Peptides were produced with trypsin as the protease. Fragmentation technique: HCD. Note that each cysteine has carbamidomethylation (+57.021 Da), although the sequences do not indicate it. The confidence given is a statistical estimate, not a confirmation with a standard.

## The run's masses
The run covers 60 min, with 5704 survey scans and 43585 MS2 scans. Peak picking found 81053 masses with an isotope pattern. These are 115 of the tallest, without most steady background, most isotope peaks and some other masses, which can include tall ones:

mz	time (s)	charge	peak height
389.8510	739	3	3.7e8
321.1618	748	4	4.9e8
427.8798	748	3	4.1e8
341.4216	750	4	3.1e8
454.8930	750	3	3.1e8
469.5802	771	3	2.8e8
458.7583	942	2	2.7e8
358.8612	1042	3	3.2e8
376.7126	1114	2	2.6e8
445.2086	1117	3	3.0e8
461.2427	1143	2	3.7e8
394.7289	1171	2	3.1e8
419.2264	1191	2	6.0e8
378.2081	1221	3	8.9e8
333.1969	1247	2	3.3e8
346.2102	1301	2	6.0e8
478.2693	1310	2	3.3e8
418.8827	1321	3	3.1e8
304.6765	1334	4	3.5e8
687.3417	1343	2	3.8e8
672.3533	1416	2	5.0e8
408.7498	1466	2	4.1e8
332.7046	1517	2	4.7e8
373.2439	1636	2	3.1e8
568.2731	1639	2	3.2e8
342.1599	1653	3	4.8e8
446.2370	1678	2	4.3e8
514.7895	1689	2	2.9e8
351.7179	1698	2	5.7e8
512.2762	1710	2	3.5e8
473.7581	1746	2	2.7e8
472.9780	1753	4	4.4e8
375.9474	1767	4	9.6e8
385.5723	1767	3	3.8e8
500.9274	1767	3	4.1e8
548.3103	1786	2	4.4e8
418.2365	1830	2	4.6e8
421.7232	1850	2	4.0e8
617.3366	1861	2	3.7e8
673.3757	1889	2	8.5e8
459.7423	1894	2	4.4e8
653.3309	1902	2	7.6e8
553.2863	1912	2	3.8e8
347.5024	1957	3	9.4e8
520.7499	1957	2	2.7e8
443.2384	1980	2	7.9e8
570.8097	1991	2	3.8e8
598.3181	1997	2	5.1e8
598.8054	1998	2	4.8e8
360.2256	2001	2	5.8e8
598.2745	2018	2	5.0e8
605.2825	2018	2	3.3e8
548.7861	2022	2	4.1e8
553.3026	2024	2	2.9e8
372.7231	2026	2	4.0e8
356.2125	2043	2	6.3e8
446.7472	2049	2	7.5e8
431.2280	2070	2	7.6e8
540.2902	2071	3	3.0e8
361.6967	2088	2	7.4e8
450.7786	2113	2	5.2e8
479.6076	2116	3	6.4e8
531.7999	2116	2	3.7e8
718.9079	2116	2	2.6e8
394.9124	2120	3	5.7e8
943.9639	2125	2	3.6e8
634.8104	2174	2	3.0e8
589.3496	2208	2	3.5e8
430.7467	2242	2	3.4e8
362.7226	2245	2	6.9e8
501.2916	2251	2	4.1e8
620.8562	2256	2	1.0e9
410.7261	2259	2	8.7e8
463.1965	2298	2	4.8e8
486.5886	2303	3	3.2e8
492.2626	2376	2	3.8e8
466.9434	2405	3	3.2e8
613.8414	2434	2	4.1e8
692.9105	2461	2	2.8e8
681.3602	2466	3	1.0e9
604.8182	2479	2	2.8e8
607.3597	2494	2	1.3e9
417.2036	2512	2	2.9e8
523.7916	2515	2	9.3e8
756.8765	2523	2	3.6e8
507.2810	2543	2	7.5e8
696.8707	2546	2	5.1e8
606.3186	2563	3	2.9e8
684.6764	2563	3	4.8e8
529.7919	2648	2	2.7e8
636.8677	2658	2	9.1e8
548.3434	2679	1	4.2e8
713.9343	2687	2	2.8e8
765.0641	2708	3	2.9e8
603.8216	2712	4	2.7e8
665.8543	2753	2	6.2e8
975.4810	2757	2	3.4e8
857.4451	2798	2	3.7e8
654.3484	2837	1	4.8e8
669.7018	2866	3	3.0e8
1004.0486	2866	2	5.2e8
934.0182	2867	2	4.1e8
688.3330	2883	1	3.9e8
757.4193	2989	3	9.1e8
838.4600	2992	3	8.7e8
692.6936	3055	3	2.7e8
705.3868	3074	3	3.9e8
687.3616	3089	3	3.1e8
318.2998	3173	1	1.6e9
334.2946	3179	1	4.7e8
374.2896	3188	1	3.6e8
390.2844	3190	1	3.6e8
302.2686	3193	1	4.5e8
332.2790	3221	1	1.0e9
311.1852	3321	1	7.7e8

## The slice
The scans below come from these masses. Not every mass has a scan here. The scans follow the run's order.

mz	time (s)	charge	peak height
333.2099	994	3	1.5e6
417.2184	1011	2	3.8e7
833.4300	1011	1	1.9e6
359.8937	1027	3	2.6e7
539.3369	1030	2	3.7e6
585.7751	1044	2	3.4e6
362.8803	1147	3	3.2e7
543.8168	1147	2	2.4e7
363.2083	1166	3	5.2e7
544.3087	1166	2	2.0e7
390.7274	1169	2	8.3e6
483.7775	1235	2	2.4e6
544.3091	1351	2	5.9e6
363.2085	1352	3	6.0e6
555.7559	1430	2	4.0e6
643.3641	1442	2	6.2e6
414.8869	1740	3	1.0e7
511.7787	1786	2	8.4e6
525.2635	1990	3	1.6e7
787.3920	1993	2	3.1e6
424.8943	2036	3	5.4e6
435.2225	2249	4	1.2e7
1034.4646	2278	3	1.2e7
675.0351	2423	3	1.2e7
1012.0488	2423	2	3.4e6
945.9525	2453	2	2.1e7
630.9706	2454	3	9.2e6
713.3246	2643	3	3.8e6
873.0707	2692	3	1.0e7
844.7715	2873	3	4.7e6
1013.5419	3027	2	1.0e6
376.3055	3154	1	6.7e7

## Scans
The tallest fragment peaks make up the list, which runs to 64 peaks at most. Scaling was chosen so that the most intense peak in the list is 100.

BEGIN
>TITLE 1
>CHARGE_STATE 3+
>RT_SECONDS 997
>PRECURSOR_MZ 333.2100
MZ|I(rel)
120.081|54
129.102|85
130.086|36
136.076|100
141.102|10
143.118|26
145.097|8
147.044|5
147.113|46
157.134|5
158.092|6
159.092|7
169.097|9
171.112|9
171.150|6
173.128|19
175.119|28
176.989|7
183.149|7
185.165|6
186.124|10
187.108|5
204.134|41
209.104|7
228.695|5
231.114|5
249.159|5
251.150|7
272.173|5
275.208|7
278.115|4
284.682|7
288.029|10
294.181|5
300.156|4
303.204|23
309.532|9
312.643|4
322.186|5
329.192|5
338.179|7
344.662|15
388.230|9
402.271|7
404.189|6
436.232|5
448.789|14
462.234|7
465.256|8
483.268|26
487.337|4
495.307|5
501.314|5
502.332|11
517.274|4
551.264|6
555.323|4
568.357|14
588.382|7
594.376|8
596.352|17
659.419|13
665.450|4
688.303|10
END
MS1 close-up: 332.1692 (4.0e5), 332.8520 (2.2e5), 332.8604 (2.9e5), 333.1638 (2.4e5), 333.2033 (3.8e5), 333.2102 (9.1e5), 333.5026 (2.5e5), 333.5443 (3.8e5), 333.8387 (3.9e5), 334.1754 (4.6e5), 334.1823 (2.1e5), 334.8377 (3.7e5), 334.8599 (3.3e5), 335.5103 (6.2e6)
Identified fragments: a2 = 141.102; y1-NH3 = 158.092; b2 = 169.097; y1 = 175.119; y9^3+ = 309.532; y4 = 487.337; y5 = 588.382; y6 = 659.419
Putative peptide: APAVATAIKR
Probability: 70%

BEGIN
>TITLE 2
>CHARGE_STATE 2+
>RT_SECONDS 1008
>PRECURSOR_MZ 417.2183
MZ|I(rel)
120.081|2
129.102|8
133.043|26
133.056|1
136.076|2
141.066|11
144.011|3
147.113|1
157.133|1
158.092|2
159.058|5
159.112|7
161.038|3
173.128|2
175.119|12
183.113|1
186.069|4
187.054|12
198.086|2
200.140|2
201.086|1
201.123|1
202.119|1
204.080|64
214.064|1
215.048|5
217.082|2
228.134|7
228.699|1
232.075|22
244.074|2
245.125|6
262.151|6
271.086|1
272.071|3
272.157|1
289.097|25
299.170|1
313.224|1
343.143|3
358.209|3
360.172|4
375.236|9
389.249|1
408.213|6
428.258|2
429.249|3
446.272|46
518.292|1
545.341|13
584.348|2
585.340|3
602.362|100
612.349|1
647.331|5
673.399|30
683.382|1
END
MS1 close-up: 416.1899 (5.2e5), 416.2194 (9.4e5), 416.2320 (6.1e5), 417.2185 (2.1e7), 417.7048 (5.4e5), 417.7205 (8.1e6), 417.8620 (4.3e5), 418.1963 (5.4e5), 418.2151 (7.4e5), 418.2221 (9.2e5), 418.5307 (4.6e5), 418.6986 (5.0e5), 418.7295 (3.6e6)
Identified fragments: a1 = 133.043; y1-NH3 = 158.092; int. LS-CO = 173.128; y1 = 175.119; int. LS-H2O = 183.113; int. LS = 201.123; a2 = 204.080; b2-H2O = 214.064; int. AGV = 228.134; b2 = 232.075; y2-NH3 = 245.125; y2 = 262.151; b3-H2O = 271.086; b3 = 289.097; int. AGVA = 299.170; y3-NH3 = 358.209; y3 = 375.236; parent-H2O^2+ = 408.213; y4-H2O = 428.258; y4-NH3 = 429.249; y4 = 446.272; y5 = 545.341; y6-H2O = 584.348; y6-NH3 = 585.340; y6 = 602.362; y7 = 673.399
Putative peptide: CAGVALSR
Probability: 99%

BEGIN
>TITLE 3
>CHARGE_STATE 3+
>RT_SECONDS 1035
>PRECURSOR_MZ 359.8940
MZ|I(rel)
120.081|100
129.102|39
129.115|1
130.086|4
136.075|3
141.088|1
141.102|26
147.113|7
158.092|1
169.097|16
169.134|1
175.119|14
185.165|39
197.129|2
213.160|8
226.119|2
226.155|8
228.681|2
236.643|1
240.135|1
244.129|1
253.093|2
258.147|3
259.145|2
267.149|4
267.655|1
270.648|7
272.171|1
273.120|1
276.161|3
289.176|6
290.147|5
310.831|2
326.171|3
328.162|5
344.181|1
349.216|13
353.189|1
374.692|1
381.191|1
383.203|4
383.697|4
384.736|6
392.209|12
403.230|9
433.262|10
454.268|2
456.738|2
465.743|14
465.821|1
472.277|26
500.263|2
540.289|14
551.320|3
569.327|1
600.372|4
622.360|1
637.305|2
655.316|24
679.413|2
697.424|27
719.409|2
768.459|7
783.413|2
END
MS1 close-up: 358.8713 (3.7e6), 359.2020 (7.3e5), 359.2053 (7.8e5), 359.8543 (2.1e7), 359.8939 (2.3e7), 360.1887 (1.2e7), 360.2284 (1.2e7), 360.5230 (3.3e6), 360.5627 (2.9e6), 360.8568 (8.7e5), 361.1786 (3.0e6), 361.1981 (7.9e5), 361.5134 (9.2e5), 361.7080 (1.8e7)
Identified fragments: y1-H2O = 129.102; y1-NH3 = 130.086; y1 = 147.113; a2 = 185.165; b2 = 213.160; y4^2+ = 236.643; y2-H2O = 258.147; y8^3+ = 289.176; int. PVE = 326.171; y6^2+ = 349.216; y7^2+ = 384.736; y8^2+ = 433.262; y4-H2O = 454.268; y4 = 472.277; int. PKPVE = 551.320; y5 = 600.372; y6-H2O = 679.413; y6 = 697.424; y7 = 768.459
Putative peptide: VIPAPKPVEK
Probability: 99%

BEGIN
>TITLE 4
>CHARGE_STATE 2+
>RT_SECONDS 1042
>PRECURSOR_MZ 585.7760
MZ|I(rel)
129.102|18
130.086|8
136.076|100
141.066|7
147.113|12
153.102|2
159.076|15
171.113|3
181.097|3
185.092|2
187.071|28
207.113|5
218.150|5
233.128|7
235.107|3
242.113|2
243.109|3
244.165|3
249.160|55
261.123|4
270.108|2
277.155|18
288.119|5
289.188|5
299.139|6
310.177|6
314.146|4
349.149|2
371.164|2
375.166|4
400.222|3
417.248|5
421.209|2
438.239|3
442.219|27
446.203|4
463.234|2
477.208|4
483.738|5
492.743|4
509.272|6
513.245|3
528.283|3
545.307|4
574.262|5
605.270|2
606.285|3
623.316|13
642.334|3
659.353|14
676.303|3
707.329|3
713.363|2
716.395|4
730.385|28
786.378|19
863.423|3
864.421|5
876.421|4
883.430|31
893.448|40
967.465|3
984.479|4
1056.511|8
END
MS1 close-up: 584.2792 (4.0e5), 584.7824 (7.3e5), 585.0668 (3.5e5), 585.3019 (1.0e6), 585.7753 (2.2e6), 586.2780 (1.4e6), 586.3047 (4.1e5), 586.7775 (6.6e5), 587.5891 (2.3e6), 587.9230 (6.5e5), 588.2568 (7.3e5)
Identified fragments: y1-H2O = 129.102; y1-NH3 = 130.086; immonium Y = 136.076; y1 = 147.113; a2 = 159.076; b2 = 187.071; int. PY-CO = 233.128; int. PY = 261.123; b3-H2O = 270.108; b3 = 288.119; y2 = 310.177; int. NAQ = 314.146; int. YNA = 349.149; int. PYN = 375.166; y3-NH3 = 421.209; y3 = 438.239; y7^2+ = 442.219; int. PYNA = 446.203; int. YNAQ = 477.208; y8-H2O^2+ = 483.738; y8^2+ = 492.743; y4 = 509.272; int. PYNAQ = 574.262; y5-NH3 = 606.285; y5 = 623.316; y6 = 786.378; y7 = 883.430; y8 = 984.479
Putative peptide: GETPYNAQYK
Probability: 99%

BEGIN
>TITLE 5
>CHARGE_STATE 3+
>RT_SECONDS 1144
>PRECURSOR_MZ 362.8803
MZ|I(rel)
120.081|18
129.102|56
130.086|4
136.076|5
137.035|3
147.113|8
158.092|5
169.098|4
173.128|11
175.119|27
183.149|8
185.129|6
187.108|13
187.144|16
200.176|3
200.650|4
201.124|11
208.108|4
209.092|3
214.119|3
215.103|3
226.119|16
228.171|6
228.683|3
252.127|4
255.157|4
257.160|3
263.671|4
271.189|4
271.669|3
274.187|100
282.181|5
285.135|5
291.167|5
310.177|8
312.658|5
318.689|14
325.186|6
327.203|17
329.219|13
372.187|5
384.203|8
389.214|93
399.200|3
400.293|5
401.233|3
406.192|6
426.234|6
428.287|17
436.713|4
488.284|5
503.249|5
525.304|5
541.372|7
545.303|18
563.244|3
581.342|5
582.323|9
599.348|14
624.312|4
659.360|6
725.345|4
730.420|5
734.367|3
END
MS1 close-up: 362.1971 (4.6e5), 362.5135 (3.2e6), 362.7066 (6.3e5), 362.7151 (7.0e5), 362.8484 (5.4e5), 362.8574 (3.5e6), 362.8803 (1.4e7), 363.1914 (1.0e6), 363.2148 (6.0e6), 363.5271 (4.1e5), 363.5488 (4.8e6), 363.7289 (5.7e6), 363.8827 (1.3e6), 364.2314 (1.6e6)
Identified fragments: y1-NH3 = 158.092; int. VT-CO = 173.128; y1 = 175.119; int. VD-CO = 187.108; a2 = 200.176; int. VT = 201.124; int. VN = 214.119; int. VD = 215.103; b2 = 228.171; y2-NH3 = 257.160; b5^2+ = 271.669; y2 = 274.187; b3 = 329.219; y3-NH3 = 372.187; y3 = 389.214; a4 = 400.293; b4 = 428.287; y4 = 488.284; b5-NH3 = 525.304; y5 = 545.303; b6-H2O = 581.342; b6-NH3 = 582.323; b6 = 599.348
Putative peptide: KVTVNGVDVR
Probability: 99%

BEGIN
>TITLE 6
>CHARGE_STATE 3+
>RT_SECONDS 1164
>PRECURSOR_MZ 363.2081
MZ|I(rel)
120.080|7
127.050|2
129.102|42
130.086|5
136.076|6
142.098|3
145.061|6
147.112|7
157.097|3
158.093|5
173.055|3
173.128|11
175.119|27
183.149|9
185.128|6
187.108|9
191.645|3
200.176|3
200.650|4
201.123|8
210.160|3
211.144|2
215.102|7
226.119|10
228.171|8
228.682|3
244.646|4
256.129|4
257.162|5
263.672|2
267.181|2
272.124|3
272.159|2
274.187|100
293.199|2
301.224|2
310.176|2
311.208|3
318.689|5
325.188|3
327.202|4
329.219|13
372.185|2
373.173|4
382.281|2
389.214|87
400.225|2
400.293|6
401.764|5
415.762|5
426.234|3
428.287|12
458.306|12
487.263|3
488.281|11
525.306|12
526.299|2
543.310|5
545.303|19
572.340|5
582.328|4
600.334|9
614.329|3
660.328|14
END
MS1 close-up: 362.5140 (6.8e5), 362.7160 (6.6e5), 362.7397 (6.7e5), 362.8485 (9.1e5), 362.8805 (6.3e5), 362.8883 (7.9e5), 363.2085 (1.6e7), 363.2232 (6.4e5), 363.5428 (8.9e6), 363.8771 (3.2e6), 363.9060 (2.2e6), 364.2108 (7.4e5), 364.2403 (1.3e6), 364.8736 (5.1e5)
Relative to scan 5, the neutral mass is about 0.98 Da heavier. The peaks in common include that scan's b2, b3, b4, y1, y2, y3, y4 and y5. Moved by the same mass, divided by the ion's charge: that scan's b5^2+ to 272.159, b6 to 600.334.
Identified fragments: int. GV-CO = 129.102; int. N[Deamidated]G-CO = 145.061; int. GV = 157.097; y1-NH3 = 158.093; int. N[Deamidated]G = 173.055; int. VT-CO = 173.128; y1 = 175.119; int. VN[Deamidated]-CO = 187.108; a2 = 200.176; int. VT = 201.123; b2-H2O = 210.160; b2-NH3 = 211.144; int. VN[Deamidated] = 215.102; b2 = 228.171; y4^2+ = 244.646; y2-NH3 = 257.162; int. VN[Deamidated]G = 272.124; b5^2+ = 272.159; y2 = 274.187; a3 = 301.224; b3-H2O = 311.208; b3 = 329.219; y3-NH3 = 372.185; int. TVN[Deamidated]G = 373.173; y3 = 389.214; a4 = 400.293; b4 = 428.287; y4 = 488.281; b5-H2O = 525.306; b5 = 543.310; y5 = 545.303; a6 = 572.340; b6-H2O = 582.328; b6 = 600.334; y6 = 660.328
Putative peptide: KVTVN[Deamidated]GVDVR
Probability: 99%

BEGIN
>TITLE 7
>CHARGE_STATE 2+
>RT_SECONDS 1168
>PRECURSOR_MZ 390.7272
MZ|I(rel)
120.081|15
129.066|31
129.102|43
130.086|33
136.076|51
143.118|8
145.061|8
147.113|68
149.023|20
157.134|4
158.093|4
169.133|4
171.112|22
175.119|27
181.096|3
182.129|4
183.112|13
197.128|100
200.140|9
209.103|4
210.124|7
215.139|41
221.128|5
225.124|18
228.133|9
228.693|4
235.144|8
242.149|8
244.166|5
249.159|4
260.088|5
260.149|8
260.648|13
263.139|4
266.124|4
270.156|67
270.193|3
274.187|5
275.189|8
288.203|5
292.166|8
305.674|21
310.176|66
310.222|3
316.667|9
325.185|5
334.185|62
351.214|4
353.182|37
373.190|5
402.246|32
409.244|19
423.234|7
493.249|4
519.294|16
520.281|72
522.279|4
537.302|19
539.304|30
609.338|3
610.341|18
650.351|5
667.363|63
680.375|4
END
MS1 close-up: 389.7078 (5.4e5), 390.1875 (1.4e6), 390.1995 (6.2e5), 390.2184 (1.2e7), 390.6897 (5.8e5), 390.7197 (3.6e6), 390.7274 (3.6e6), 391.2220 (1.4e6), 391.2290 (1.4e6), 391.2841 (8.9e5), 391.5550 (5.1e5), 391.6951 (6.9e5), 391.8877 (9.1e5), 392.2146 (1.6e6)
Identified fragments: a2 = 143.118; y1-NH3 = 158.093; b2 = 171.112; y1 = 175.119; b3 = 242.149; int. GAH = 266.124; y4^2+ = 270.156; y2-H2O = 270.193; y2 = 288.203; y5^2+ = 305.674; y6^2+ = 334.185; y3 = 402.246; b5 = 493.249; y4-NH3 = 522.279; y4 = 539.304; y5 = 610.341; y6 = 667.363
Putative peptide: LGAHNLR
Probability: 99%

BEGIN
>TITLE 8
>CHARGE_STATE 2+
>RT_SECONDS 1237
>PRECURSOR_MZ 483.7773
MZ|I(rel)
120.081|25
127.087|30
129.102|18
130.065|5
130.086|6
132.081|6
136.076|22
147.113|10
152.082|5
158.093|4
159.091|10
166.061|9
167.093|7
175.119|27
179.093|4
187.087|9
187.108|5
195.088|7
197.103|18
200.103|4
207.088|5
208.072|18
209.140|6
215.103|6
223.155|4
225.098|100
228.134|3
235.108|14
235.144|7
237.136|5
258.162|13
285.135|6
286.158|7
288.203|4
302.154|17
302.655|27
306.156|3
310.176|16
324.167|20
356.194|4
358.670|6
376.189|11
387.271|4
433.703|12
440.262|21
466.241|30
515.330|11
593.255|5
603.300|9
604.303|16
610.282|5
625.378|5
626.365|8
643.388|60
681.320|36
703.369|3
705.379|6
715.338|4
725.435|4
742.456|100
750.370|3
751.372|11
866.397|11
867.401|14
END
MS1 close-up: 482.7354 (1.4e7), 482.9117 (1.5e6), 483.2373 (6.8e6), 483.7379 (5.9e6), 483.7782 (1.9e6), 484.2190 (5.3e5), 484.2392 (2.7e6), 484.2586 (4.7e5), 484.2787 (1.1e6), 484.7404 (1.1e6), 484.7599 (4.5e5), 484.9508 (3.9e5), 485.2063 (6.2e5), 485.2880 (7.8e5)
Identified fragments: y1-NH3 = 158.093; y1 = 175.119; a2 = 197.103; b2-H2O = 207.088; int. HV-CO = 209.140; b2 = 225.098; int. VQ = 228.134; int. HV = 237.136; y2 = 288.203; b3-H2O = 306.156; b3 = 324.167; int. VQQ = 356.194; y3 = 387.271; y7^2+ = 440.262; y4 = 515.330; y5-NH3 = 626.365; y5 = 643.388; y6-NH3 = 725.435; y6 = 742.456
Putative peptide: SHVQQVLR
Probability: 99%

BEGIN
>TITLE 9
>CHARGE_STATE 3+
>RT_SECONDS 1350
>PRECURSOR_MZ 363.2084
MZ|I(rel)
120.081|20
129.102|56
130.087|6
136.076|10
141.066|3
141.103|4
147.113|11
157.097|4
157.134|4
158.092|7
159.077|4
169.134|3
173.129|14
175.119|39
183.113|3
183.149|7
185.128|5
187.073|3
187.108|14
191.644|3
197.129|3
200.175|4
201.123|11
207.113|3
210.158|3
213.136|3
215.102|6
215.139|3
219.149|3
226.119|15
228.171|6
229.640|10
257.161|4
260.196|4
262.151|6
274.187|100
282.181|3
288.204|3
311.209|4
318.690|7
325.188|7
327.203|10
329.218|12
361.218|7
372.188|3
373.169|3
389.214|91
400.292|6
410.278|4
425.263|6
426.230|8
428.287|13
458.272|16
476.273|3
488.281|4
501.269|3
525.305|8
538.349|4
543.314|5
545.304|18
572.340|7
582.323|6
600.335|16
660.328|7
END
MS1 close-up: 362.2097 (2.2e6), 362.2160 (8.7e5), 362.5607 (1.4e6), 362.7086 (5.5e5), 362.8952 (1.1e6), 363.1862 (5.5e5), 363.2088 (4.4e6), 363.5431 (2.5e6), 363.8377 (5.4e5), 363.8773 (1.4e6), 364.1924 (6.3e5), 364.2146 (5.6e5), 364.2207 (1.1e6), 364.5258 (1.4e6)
Same precursor as scan 6, but 3 min later. Recurring here: scan 6's b5, b6, y1, y2, y3, y4, y5 and y6.
Identified fragments: int. GV-CO = 129.102; int. GV = 157.097; y1-NH3 = 158.092; int. VT-CO = 173.129; y1 = 175.119; int. VT-H2O = 183.113; int. VN[Deamidated]-CO = 187.108; a2 = 200.175; int. VT = 201.123; b2-H2O = 210.158; int. VN[Deamidated] = 215.102; b2 = 228.171; y2-NH3 = 257.161; y2 = 274.187; b3-H2O = 311.209; b3 = 329.218; y3-NH3 = 372.188; int. TVN[Deamidated]G = 373.169; y3 = 389.214; a4 = 400.292; b4-H2O = 410.278; b4 = 428.287; y4 = 488.281; b5-H2O = 525.305; b5 = 543.314; y5 = 545.304; a6 = 572.340; b6-H2O = 582.323; b6 = 600.335; y6 = 660.328
Putative peptide: KVTVN[Deamidated]GVDVR
Probability: 99%

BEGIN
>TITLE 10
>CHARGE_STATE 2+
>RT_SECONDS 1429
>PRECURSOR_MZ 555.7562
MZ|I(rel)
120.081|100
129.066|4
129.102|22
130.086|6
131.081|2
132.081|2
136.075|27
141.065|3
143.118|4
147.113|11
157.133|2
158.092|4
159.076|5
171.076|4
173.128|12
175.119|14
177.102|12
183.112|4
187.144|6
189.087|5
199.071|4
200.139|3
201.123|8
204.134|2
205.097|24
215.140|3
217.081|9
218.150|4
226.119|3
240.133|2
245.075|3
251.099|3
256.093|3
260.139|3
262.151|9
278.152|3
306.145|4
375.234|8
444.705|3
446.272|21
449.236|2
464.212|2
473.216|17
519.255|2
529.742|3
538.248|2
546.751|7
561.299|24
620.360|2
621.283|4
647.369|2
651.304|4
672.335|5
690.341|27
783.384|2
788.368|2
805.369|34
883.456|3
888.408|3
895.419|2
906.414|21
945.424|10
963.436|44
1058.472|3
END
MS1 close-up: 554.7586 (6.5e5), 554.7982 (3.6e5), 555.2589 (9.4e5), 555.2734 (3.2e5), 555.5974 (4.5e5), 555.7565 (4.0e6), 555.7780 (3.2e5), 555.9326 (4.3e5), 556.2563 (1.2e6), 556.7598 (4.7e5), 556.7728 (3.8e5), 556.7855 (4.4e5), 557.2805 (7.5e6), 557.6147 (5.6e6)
Identified fragments: immonium F = 120.081; int. GT-CO = 131.081; int. GT-H2O = 141.065; y1-NH3 = 158.092; int. GT = 159.076; int. LS-CO = 173.128; y1 = 175.119; a2 = 177.102; int. LS-H2O = 183.112; int. TD-CO = 189.087; int. TD-H2O = 199.071; int. LS = 201.123; b2 = 205.097; int. TD = 217.081; int. DE = 245.075; y2 = 262.151; a3 = 278.152; b3 = 306.145; y3 = 375.234; y8-H2O^2+ = 444.705; y4 = 446.272; y9-H2O^2+ = 473.216; parent-H2O^2+ = 546.751; y5 = 561.299; y6-H2O = 672.335; y6 = 690.341; y7 = 805.369; y8-H2O = 888.408; y8 = 906.414; y9-H2O = 945.424; y9 = 963.436
Putative peptide: FGTDEDALSR
Probability: 99%

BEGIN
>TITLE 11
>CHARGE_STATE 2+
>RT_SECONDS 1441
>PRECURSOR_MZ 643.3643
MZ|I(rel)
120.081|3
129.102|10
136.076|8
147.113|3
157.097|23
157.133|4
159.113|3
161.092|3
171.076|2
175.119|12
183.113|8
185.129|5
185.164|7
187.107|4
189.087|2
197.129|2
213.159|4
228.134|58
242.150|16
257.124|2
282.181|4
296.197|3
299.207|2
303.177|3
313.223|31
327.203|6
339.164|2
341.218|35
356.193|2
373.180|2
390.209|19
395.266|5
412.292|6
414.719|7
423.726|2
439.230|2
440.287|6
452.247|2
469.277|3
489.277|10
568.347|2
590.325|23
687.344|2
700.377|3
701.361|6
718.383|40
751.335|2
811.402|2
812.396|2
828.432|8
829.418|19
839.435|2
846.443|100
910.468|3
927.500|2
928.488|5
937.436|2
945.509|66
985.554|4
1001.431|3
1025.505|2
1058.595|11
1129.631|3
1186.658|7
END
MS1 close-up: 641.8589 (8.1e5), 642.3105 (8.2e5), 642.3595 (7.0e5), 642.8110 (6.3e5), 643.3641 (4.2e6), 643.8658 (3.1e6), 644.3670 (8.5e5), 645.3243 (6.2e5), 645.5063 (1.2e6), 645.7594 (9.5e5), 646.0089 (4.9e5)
Identified fragments: a2 = 129.102; b2 = 157.097; int. AL-CO = 157.133; int. VS-CO = 159.113; y1 = 175.119; int. AL = 185.129; int. LV-CO = 185.164; int. VS = 187.107; int. LV = 213.159; b3 = 228.134; int. GAL = 242.150; int. QQ = 257.124; y2 = 303.177; a4 = 313.223; b4 = 341.218; int. VQQ = 356.193; y3-NH3 = 373.180; y3 = 390.209; a5 = 412.292; y7-H2O^2+ = 414.719; y7^2+ = 423.726; b5 = 440.287; int. LVQQ = 469.277; y4 = 489.277; b6 = 568.347; y5 = 590.325; y6-H2O = 700.377; y6-NH3 = 701.361; y6 = 718.383; y7-H2O = 828.432; y7-NH3 = 829.418; y7 = 846.443; y8-H2O = 927.500; y8-NH3 = 928.488; y8 = 945.509; y9 = 1058.595; y10 = 1129.631; y11 = 1186.658
Putative peptide: VGALVQQTVSQR
Probability: 99%

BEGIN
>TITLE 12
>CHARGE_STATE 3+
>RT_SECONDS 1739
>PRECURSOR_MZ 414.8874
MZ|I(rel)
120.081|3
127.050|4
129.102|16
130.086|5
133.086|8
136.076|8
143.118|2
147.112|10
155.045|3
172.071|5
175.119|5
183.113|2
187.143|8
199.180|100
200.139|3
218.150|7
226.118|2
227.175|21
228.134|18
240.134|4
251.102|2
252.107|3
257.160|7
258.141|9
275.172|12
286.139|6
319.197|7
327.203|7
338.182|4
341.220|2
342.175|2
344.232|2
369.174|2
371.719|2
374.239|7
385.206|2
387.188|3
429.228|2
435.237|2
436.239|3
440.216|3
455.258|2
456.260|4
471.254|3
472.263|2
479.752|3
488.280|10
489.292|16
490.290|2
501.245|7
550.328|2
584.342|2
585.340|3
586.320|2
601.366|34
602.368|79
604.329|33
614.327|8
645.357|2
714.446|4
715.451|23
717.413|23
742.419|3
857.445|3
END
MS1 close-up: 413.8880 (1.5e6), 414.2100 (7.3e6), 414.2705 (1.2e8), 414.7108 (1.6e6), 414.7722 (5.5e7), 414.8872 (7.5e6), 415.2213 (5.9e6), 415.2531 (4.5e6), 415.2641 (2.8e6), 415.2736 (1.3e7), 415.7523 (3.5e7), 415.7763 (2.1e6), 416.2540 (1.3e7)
Identified fragments: immonium Y = 136.076; b2-NH3 = 155.045; b2 = 172.071; y1 = 175.119; a3 = 257.160; y2 = 338.182; b4-NH3 = 369.174; y5^2+ = 371.719; y6^2+ = 429.228; y7^2+ = 479.752; y3 = 501.245; y4 = 614.327; y6 = 857.445
Putative peptide: GNLTDKLYYR
Probability: 90%

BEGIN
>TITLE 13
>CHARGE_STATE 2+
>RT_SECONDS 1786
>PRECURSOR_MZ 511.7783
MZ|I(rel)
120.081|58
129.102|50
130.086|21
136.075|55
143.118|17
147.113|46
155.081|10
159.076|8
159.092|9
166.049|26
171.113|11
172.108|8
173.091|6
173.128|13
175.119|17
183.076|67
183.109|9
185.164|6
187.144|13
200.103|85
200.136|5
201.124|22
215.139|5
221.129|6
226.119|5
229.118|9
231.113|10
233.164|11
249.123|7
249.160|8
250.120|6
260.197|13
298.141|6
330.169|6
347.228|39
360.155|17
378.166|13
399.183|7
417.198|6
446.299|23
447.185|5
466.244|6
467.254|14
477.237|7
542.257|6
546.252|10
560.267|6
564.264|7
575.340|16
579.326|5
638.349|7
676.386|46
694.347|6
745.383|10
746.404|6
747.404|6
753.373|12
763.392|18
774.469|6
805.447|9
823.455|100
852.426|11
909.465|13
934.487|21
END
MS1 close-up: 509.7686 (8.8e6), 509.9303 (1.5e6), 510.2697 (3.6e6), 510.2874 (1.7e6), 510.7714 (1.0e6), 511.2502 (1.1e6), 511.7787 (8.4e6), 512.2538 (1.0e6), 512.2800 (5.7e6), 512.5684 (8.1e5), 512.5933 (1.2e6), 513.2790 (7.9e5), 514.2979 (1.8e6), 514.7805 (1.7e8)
Identified fragments: immonium F = 120.081; y1-H2O = 129.102; y1-NH3 = 130.086; y1 = 147.113; a2 = 172.108; int. SI-CO = 173.128; b2-NH3 = 183.076; b2 = 200.103; int. SI = 201.124; y4-NH3^2+ = 215.139; int. FT-CO = 221.129; int. EV = 229.118; int. FT-H2O = 231.113; int. FT = 249.123; y2 = 260.197; y3 = 347.228; int. FTE-H2O = 360.155; int. FTE = 378.166; int. TEVS = 417.198; y4 = 446.299; y8-H2O^2+ = 467.254; int. FTEV = 477.237; y5 = 575.340; y6 = 676.386; y7-H2O = 805.447; y7 = 823.455; y8-NH3 = 934.487
Putative peptide: AQFTEVSIK
Probability: 99%

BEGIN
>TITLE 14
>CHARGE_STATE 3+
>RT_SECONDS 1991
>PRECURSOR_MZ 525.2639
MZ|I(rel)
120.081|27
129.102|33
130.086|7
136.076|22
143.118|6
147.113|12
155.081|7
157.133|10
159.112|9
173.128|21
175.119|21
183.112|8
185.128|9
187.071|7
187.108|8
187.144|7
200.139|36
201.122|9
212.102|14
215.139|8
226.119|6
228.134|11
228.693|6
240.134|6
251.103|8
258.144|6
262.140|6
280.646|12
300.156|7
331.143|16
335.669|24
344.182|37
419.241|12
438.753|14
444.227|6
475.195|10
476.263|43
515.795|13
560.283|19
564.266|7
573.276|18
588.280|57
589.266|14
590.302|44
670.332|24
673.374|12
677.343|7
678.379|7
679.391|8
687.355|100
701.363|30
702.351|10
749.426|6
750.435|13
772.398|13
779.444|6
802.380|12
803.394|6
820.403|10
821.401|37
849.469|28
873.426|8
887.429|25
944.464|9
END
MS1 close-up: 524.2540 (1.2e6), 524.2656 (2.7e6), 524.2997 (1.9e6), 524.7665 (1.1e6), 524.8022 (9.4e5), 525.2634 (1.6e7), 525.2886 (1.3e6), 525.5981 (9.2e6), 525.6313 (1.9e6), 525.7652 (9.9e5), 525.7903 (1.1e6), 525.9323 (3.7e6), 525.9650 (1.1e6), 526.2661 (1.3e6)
Identified fragments: immonium F = 120.081; int. GP = 155.081; int. LA-CO = 157.133; y1 = 175.119; int. LA = 185.128; int. AD = 187.071; int. PN = 212.102; b2-H2O = 240.134; b2 = 258.144; int. LAD = 300.156; int. CGI = 331.143; y6-NH3^2+ = 335.669; y6^2+ = 344.182; y3 = 419.241; int. CGIL = 444.227; b4 = 475.195; y4 = 476.263; a5 = 560.283; y5-NH3 = 573.276; b5 = 588.280; y5 = 590.302; y6-NH3 = 670.332; y6 = 687.355; b6 = 701.363; b7 = 772.398; y7 = 802.380; y8 = 873.426; b8 = 887.429
Putative peptide: KECGILADPNGPFR
Probability: 99%

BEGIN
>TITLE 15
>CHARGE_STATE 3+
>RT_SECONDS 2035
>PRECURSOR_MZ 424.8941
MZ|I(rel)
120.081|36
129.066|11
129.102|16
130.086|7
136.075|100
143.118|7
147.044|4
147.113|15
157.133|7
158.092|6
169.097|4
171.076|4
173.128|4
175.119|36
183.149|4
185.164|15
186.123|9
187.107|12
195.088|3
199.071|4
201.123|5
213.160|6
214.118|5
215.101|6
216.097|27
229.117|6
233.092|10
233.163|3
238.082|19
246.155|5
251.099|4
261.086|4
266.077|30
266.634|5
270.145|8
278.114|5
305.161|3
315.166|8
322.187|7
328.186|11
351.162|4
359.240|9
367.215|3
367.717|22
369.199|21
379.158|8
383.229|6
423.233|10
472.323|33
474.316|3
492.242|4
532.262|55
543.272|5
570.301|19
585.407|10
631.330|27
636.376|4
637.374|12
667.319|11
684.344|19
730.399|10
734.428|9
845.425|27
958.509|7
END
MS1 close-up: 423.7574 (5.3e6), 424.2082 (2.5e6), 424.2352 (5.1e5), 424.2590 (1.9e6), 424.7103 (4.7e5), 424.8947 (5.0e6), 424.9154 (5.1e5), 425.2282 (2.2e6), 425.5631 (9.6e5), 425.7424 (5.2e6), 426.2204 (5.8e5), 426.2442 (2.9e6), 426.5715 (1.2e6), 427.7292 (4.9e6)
Identified fragments: immonium Y = 136.075; y1-NH3 = 158.092; y1 = 175.119; int. VI-CO = 185.164; int. NV-CO = 186.123; int. DV-CO = 187.107; int. GH = 195.088; b2-NH3 = 199.071; int. ID-CO = 201.123; int. VI = 213.160; int. NV = 214.118; int. DV = 215.101; b2 = 216.097; int. ID = 229.117; y4^2+ = 266.634; b3 = 315.166; int. VID = 328.186; y3 = 369.199; y4 = 532.262; b5 = 543.272; y5 = 631.330; y6 = 730.399; y7 = 845.425; y8 = 958.509
Putative peptide: TNVIDVVYGHR
Probability: 99%

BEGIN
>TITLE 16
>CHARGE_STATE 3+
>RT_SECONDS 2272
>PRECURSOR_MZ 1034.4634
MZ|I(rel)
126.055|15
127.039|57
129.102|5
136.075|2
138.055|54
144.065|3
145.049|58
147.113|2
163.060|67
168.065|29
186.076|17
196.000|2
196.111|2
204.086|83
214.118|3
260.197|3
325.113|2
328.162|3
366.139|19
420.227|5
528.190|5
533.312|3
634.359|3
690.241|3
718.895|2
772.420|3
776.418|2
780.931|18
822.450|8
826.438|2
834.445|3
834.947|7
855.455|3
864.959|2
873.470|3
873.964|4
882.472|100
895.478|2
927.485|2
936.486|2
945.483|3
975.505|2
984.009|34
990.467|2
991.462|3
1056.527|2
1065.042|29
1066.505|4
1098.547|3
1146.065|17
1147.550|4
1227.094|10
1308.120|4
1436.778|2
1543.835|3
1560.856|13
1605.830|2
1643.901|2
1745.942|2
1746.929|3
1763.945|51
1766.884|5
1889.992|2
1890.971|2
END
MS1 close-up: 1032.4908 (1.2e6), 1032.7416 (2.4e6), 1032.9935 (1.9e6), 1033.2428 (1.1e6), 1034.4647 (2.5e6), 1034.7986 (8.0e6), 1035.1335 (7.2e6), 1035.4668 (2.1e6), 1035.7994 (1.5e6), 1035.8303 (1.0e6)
Identified fragments: y1-H2O = 129.102; oxonium HexNAc fragment = 138.055; oxonium HexNAc fragment = 144.065; y1 = 147.113; oxonium HexNAc-2H2O = 168.065; oxonium HexNAc-H2O = 186.076; oxonium HexNAc = 204.086; b2 = 214.118; y2 = 260.197; b3 = 328.162; oxonium HexHexNAc = 366.139; y3 = 420.227; oxonium Hex2HexNAc = 528.190; y4 = 533.312; y5 = 634.359; Y0^2+ = 780.931; Y1^2+ = 882.472; y7 = 895.478; Y2^2+ = 984.009; Y3^2+ = 1065.042; Y4^2+ = 1146.065; Y5^2+ = 1227.094; Y0 = 1560.856; Y1 = 1763.945
Putative peptide: VNNPLKN[Glycan:HexNAc2Hex7]FTLCLK
Probability: 90%

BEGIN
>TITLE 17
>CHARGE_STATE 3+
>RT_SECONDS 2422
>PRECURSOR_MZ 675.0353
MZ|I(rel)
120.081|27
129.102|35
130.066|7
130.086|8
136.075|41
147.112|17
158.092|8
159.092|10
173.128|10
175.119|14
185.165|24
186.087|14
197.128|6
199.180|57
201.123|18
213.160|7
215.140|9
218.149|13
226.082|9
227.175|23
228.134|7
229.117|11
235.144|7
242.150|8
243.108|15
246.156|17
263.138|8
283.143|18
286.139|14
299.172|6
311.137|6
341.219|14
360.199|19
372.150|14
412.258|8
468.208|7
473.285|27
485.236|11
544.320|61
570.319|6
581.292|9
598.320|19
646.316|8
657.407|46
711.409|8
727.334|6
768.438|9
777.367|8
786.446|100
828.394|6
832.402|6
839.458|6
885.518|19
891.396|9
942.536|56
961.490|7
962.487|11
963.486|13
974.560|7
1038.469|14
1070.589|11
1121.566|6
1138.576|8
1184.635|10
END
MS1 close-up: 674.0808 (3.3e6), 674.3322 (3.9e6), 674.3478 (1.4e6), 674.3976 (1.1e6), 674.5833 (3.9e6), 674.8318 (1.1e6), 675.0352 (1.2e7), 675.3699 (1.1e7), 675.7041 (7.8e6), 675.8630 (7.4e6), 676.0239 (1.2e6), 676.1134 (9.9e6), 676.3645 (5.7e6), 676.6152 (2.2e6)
Identified fragments: y1-NH3 = 158.092; y1 = 175.119; int. NA = 186.087; a2 = 199.180; int. VE-CO = 201.123; b2 = 227.175; int. IN = 228.134; int. VE = 229.117; int. IQ = 242.150; int. QN = 243.108; y2 = 246.156; int. GVE = 286.139; int. INA = 299.172; b3 = 341.219; y3 = 360.199; int. NAGE = 372.150; b4 = 412.258; y4 = 473.285; int. EIQN = 485.236; y5 = 544.320; b6-NH3 = 581.292; b6 = 598.320; y6 = 657.407; b7 = 711.409; y7-H2O = 768.438; y7 = 786.446; b8 = 839.458; y8 = 885.518; y9 = 942.536; y10 = 1070.589; b11-NH3 = 1121.566; b11 = 1138.576; y11 = 1184.635
Putative peptide: LINAGEIQNQGVEIALNAR
Probability: 99%

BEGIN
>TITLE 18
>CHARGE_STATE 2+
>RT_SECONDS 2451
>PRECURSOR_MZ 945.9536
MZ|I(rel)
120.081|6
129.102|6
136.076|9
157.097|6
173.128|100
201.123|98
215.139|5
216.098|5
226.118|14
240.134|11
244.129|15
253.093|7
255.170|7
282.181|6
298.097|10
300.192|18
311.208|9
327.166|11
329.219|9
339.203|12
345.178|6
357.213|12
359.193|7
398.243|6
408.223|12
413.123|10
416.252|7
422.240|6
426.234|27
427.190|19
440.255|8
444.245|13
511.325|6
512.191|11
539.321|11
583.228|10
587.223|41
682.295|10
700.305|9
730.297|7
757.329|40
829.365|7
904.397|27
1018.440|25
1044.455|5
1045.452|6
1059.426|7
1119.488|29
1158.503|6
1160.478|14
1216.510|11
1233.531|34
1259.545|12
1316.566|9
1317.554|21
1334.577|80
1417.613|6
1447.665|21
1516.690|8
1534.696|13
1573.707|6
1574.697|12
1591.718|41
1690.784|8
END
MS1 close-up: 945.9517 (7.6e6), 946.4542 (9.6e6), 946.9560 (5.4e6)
Identified fragments: immonium F = 120.081; y2-H2O = 157.097; a2 = 173.128; b2 = 201.123; int. IT = 215.139; int. TN = 216.098; int. VGS-H2O = 226.118; int. VGS = 244.129; int. HD = 253.093; b3-H2O = 282.181; int. CH = 298.097; b3 = 300.192; a4 = 329.219; b4-H2O = 339.203; b4 = 357.213; int. GSIT = 359.193; int. CHD = 413.123; a5 = 416.252; b5-H2O = 426.234; y4 = 427.190; b5 = 444.245; int. CHDV = 512.191; b6-H2O = 539.321; y5 = 587.223; y6-H2O = 682.295; y6 = 700.305; y7 = 757.329; y8 = 904.397; y9 = 1018.440; y10 = 1119.488; y11-NH3 = 1216.510; y11 = 1233.531; y12-H2O = 1316.566; y12-NH3 = 1317.554; y12 = 1334.577; y13 = 1447.665; y14-H2O = 1516.690; y14 = 1534.696; y15-H2O = 1573.707; y15-NH3 = 1574.697; y15 = 1591.718; y16 = 1690.784
Putative peptide: SLVGSITNTNFGICHDVG
Probability: 99%

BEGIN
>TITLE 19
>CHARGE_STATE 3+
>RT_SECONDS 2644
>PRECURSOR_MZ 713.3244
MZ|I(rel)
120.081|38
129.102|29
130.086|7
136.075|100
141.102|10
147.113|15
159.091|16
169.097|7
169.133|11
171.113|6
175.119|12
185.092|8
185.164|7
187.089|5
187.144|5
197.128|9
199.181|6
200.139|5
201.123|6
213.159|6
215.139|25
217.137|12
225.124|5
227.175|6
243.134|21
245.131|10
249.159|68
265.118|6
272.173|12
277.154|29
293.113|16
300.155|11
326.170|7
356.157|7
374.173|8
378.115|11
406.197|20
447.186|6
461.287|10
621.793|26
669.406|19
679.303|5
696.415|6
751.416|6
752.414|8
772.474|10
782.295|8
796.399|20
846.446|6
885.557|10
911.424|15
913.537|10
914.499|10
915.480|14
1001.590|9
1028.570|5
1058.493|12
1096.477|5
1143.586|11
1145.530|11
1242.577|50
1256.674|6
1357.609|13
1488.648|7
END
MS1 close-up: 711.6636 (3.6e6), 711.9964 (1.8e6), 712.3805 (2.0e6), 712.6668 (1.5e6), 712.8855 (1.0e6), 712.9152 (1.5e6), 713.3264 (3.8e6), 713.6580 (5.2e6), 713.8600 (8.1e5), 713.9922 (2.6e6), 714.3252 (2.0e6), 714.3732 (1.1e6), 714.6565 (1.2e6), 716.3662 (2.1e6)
Identified fragments: immonium F = 120.081; y1-H2O = 129.102; y1-NH3 = 130.086; immonium Y = 136.075; y1 = 147.113; immonium W = 159.091; int. PS = 185.092; int. EL-CO = 215.139; int. LM-CO = 217.137; int. EL-H2O = 225.124; int. EL = 243.134; int. LM = 245.131; a2 = 249.159; int. YE-CO = 265.118; b2 = 277.154; int. YE = 293.113; int. ELM = 374.173; int. MMD = 378.115; b3 = 406.197; int. DPSF = 447.186; y3 = 461.287; y10^2+ = 621.793; y11^2+ = 679.303; y6 = 796.399; y7 = 911.424; y8 = 1058.493; y9 = 1145.530; y10 = 1242.577; y11 = 1357.609; y12 = 1488.648
Putative peptide: LYELMMDPSFDGYDWKK
Probability: 50%
Alternatives: IYELMMDPSFDGYDWKK [50%]
The sequence fits with Ile and with Leu.

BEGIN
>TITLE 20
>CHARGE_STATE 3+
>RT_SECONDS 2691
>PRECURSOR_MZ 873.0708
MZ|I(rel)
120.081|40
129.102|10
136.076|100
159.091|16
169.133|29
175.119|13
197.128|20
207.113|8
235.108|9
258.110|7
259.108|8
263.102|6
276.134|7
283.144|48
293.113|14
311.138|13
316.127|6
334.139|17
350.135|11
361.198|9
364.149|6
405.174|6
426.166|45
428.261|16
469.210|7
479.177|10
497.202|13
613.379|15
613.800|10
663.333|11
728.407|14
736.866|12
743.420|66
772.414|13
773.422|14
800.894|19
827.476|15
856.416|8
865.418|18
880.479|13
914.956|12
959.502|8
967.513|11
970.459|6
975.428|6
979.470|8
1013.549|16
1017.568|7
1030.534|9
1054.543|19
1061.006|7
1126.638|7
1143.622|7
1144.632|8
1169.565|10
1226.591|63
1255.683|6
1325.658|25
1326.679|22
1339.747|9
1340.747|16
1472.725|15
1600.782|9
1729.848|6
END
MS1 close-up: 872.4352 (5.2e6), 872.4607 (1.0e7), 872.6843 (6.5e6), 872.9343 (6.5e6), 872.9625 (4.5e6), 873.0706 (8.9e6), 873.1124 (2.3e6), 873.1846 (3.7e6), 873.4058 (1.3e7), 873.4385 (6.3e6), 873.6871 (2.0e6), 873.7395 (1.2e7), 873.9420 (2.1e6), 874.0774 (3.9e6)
Identified fragments: immonium F = 120.081; immonium Y = 136.076; immonium W = 159.091; y1 = 175.119; int. AY-CO = 207.113; int. AY = 235.108; int. EGA = 258.110; int. FD = 263.102; int. GAF = 276.134; a2 = 283.144; int. YE = 293.113; b2 = 311.138; int. FDA = 334.139; int. DAY = 350.135; y2 = 361.198; int. AYE = 364.149; int. EGAF = 405.174; b3 = 426.166; a4 = 469.210; int. DAYE = 479.177; b4 = 497.202; y11^2+ = 613.800; y12^2+ = 663.333; y13^2+ = 736.866; y6 = 743.420; y15^2+ = 800.894; y16-H2O^2+ = 856.416; y16^2+ = 865.418; y7 = 880.479; y17^2+ = 914.956; y8 = 967.513; y18^2+ = 979.470; y9 = 1054.543; y19^2+ = 1061.006; y10 = 1169.565; y11 = 1226.591; y12 = 1325.658; y13 = 1472.725; y15 = 1600.782
Putative peptide: YFDAYEVEGAFVGDSSHPATIWR
Probability: 99%

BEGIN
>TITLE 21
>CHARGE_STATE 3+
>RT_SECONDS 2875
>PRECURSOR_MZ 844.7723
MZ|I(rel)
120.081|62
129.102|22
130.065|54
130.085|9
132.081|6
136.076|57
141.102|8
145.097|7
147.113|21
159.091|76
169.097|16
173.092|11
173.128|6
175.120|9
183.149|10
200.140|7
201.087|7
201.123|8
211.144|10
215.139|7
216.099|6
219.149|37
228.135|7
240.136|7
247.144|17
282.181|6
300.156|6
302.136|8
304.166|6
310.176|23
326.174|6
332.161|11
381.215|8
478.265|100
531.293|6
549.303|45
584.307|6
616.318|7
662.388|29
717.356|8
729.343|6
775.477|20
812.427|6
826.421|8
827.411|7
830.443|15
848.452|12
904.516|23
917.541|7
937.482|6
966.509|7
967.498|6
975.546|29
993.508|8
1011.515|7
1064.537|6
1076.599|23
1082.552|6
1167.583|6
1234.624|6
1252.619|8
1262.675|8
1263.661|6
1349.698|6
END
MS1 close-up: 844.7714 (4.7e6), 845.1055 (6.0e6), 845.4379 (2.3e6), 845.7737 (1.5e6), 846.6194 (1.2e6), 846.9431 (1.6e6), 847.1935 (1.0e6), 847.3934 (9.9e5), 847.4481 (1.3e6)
Identified fragments: immonium F = 120.081; y1-H2O = 129.102; y1-NH3 = 130.085; immonium Y = 136.076; int. AP-CO = 141.102; int. AT-CO = 145.097; y1 = 147.113; immonium W = 159.091; int. AP = 169.097; int. AT = 173.092; int. AE = 201.087; int. TL = 215.139; int. GTG = 216.099; a2 = 219.149; int. APA = 240.136; b2 = 247.144; int. LAP = 282.181; int. TAE = 302.136; b3 = 304.166; y2 = 310.176; int. PAY = 332.161; y3 = 381.215; y4 = 478.265; y5 = 549.303; y6 = 662.388; b8-H2O = 717.356; y7 = 775.477; b9-H2O = 830.443; b9 = 848.452; y8 = 904.516; y9 = 975.546; b10-H2O = 993.508; b10 = 1011.515; y10 = 1076.599; b11 = 1082.552; b13-H2O = 1252.619; y11 = 1262.675; y12 = 1349.698
Putative peptide: FVGTGATTLYATSWTAELLAPAYK
Probability: 99%

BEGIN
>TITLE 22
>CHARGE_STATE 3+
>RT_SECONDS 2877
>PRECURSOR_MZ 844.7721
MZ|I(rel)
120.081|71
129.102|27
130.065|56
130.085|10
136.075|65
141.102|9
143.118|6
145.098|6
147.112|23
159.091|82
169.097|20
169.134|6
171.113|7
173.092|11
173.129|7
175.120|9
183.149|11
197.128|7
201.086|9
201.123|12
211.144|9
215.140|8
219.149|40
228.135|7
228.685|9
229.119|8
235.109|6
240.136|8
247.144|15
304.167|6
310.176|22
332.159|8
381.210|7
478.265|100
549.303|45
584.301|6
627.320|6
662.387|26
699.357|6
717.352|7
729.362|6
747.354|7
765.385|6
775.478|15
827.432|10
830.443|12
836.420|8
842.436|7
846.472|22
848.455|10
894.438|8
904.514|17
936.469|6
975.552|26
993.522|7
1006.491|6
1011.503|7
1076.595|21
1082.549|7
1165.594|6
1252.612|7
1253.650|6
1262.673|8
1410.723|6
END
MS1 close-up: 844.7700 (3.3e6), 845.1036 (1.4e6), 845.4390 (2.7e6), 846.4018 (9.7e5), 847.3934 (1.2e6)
Same precursor as scan 21 and at about the same time. Shared peaks include scan 21's y4, y5, y6, y7, y8, y9, y10 and y11.
Identified fragments: immonium F = 120.081; y1-H2O = 129.102; y1-NH3 = 130.085; immonium Y = 136.075; int. AP-CO = 141.102; int. AT-CO = 145.098; y1 = 147.112; immonium W = 159.091; int. AP = 169.097; int. AT = 173.092; int. TL-H2O = 197.128; int. AE = 201.086; int. TL = 215.140; a2 = 219.149; int. YA = 235.109; int. APA = 240.136; b2 = 247.144; b3 = 304.167; y2 = 310.176; int. PAY = 332.159; y3 = 381.210; y4 = 478.265; y5 = 549.303; y6 = 662.387; b8-H2O = 717.352; y7 = 775.478; b9-H2O = 830.443; b9 = 848.455; y8 = 904.514; y9 = 975.552; b10 = 1011.503; y10 = 1076.595; b11 = 1082.549; b12-H2O = 1165.594; b13-H2O = 1252.612; y11 = 1262.673
Putative peptide: FVGTGATTLYATSWTAELLAPAYK
Probability: 99%

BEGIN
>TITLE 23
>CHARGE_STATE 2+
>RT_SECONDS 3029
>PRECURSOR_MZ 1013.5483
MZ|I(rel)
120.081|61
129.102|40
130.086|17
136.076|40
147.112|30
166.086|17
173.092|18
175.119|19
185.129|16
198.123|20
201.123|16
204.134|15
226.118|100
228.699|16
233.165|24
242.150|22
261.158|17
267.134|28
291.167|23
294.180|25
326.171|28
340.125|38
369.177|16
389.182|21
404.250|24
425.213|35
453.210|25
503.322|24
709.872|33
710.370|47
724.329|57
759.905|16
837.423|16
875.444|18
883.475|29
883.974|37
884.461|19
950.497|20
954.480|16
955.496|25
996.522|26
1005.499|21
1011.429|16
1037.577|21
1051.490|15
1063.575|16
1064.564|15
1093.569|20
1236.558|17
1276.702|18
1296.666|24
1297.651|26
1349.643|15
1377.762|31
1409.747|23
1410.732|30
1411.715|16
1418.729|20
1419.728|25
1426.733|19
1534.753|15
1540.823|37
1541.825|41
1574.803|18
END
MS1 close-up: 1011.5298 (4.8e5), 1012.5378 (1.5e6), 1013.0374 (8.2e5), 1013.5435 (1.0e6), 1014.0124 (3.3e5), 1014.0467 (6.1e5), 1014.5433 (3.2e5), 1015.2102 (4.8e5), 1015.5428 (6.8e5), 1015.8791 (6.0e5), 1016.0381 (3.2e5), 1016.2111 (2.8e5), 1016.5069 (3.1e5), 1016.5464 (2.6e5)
Identified fragments: immonium F = 120.081; y1-H2O = 129.102; y1-NH3 = 130.086; immonium Y = 136.076; y1 = 147.112; y2 = 204.134; a2 = 233.165; b2 = 261.158; y3 = 291.167; int. PQY = 389.182; y4 = 404.250; y5 = 503.322; y16^2+ = 883.475; y16^2+ isotope = 883.974; b9 = 1051.490; y12 = 1276.702; y13 = 1377.762; y14 = 1540.823; y14 isotope = 1541.825
Putative peptide: FLPQYTDADFILVVLSGK
Probability: 99%

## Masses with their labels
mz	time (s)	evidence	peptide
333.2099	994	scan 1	APAVATAIKR (uncertain)
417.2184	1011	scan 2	CAGVALSR
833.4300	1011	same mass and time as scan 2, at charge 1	CAGVALSR
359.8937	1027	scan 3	VIPAPKPVEK
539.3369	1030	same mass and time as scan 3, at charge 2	VIPAPKPVEK
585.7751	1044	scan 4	GETPYNAQYK
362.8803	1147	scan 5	KVTVNGVDVR
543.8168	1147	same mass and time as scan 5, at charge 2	KVTVNGVDVR
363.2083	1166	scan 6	KVTVN[Deamidated]GVDVR
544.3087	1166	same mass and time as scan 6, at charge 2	KVTVN[Deamidated]GVDVR
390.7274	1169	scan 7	LGAHNLR
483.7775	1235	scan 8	SHVQQVLR
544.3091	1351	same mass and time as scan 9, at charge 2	KVTVN[Deamidated]GVDVR
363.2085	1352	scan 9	KVTVN[Deamidated]GVDVR
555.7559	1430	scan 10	FGTDEDALSR
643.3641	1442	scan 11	VGALVQQTVSQR
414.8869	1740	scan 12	GNLTDKLYYR
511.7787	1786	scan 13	AQFTEVSIK
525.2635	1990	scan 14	KECGILADPNGPFR
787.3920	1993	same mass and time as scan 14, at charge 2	KECGILADPNGPFR
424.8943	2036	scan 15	TNVIDVVYGHR
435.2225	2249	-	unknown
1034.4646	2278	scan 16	VNNPLKN[Glycan:HexNAc2Hex7]FTLCLK
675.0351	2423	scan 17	LINAGEIQNQGVEIALNAR
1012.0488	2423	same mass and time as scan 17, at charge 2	LINAGEIQNQGVEIALNAR
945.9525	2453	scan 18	SLVGSITNTNFGICHDVG
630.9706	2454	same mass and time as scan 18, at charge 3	SLVGSITNTNFGICHDVG
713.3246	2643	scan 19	LYELMMDPSFDGYDWKK (I or L uncertain)
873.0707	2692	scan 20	YFDAYEVEGAFVGDSSHPATIWR
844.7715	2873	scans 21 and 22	FVGTGATTLYATSWTAELLAPAYK
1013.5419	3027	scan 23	FLPQYTDADFILVVLSGK
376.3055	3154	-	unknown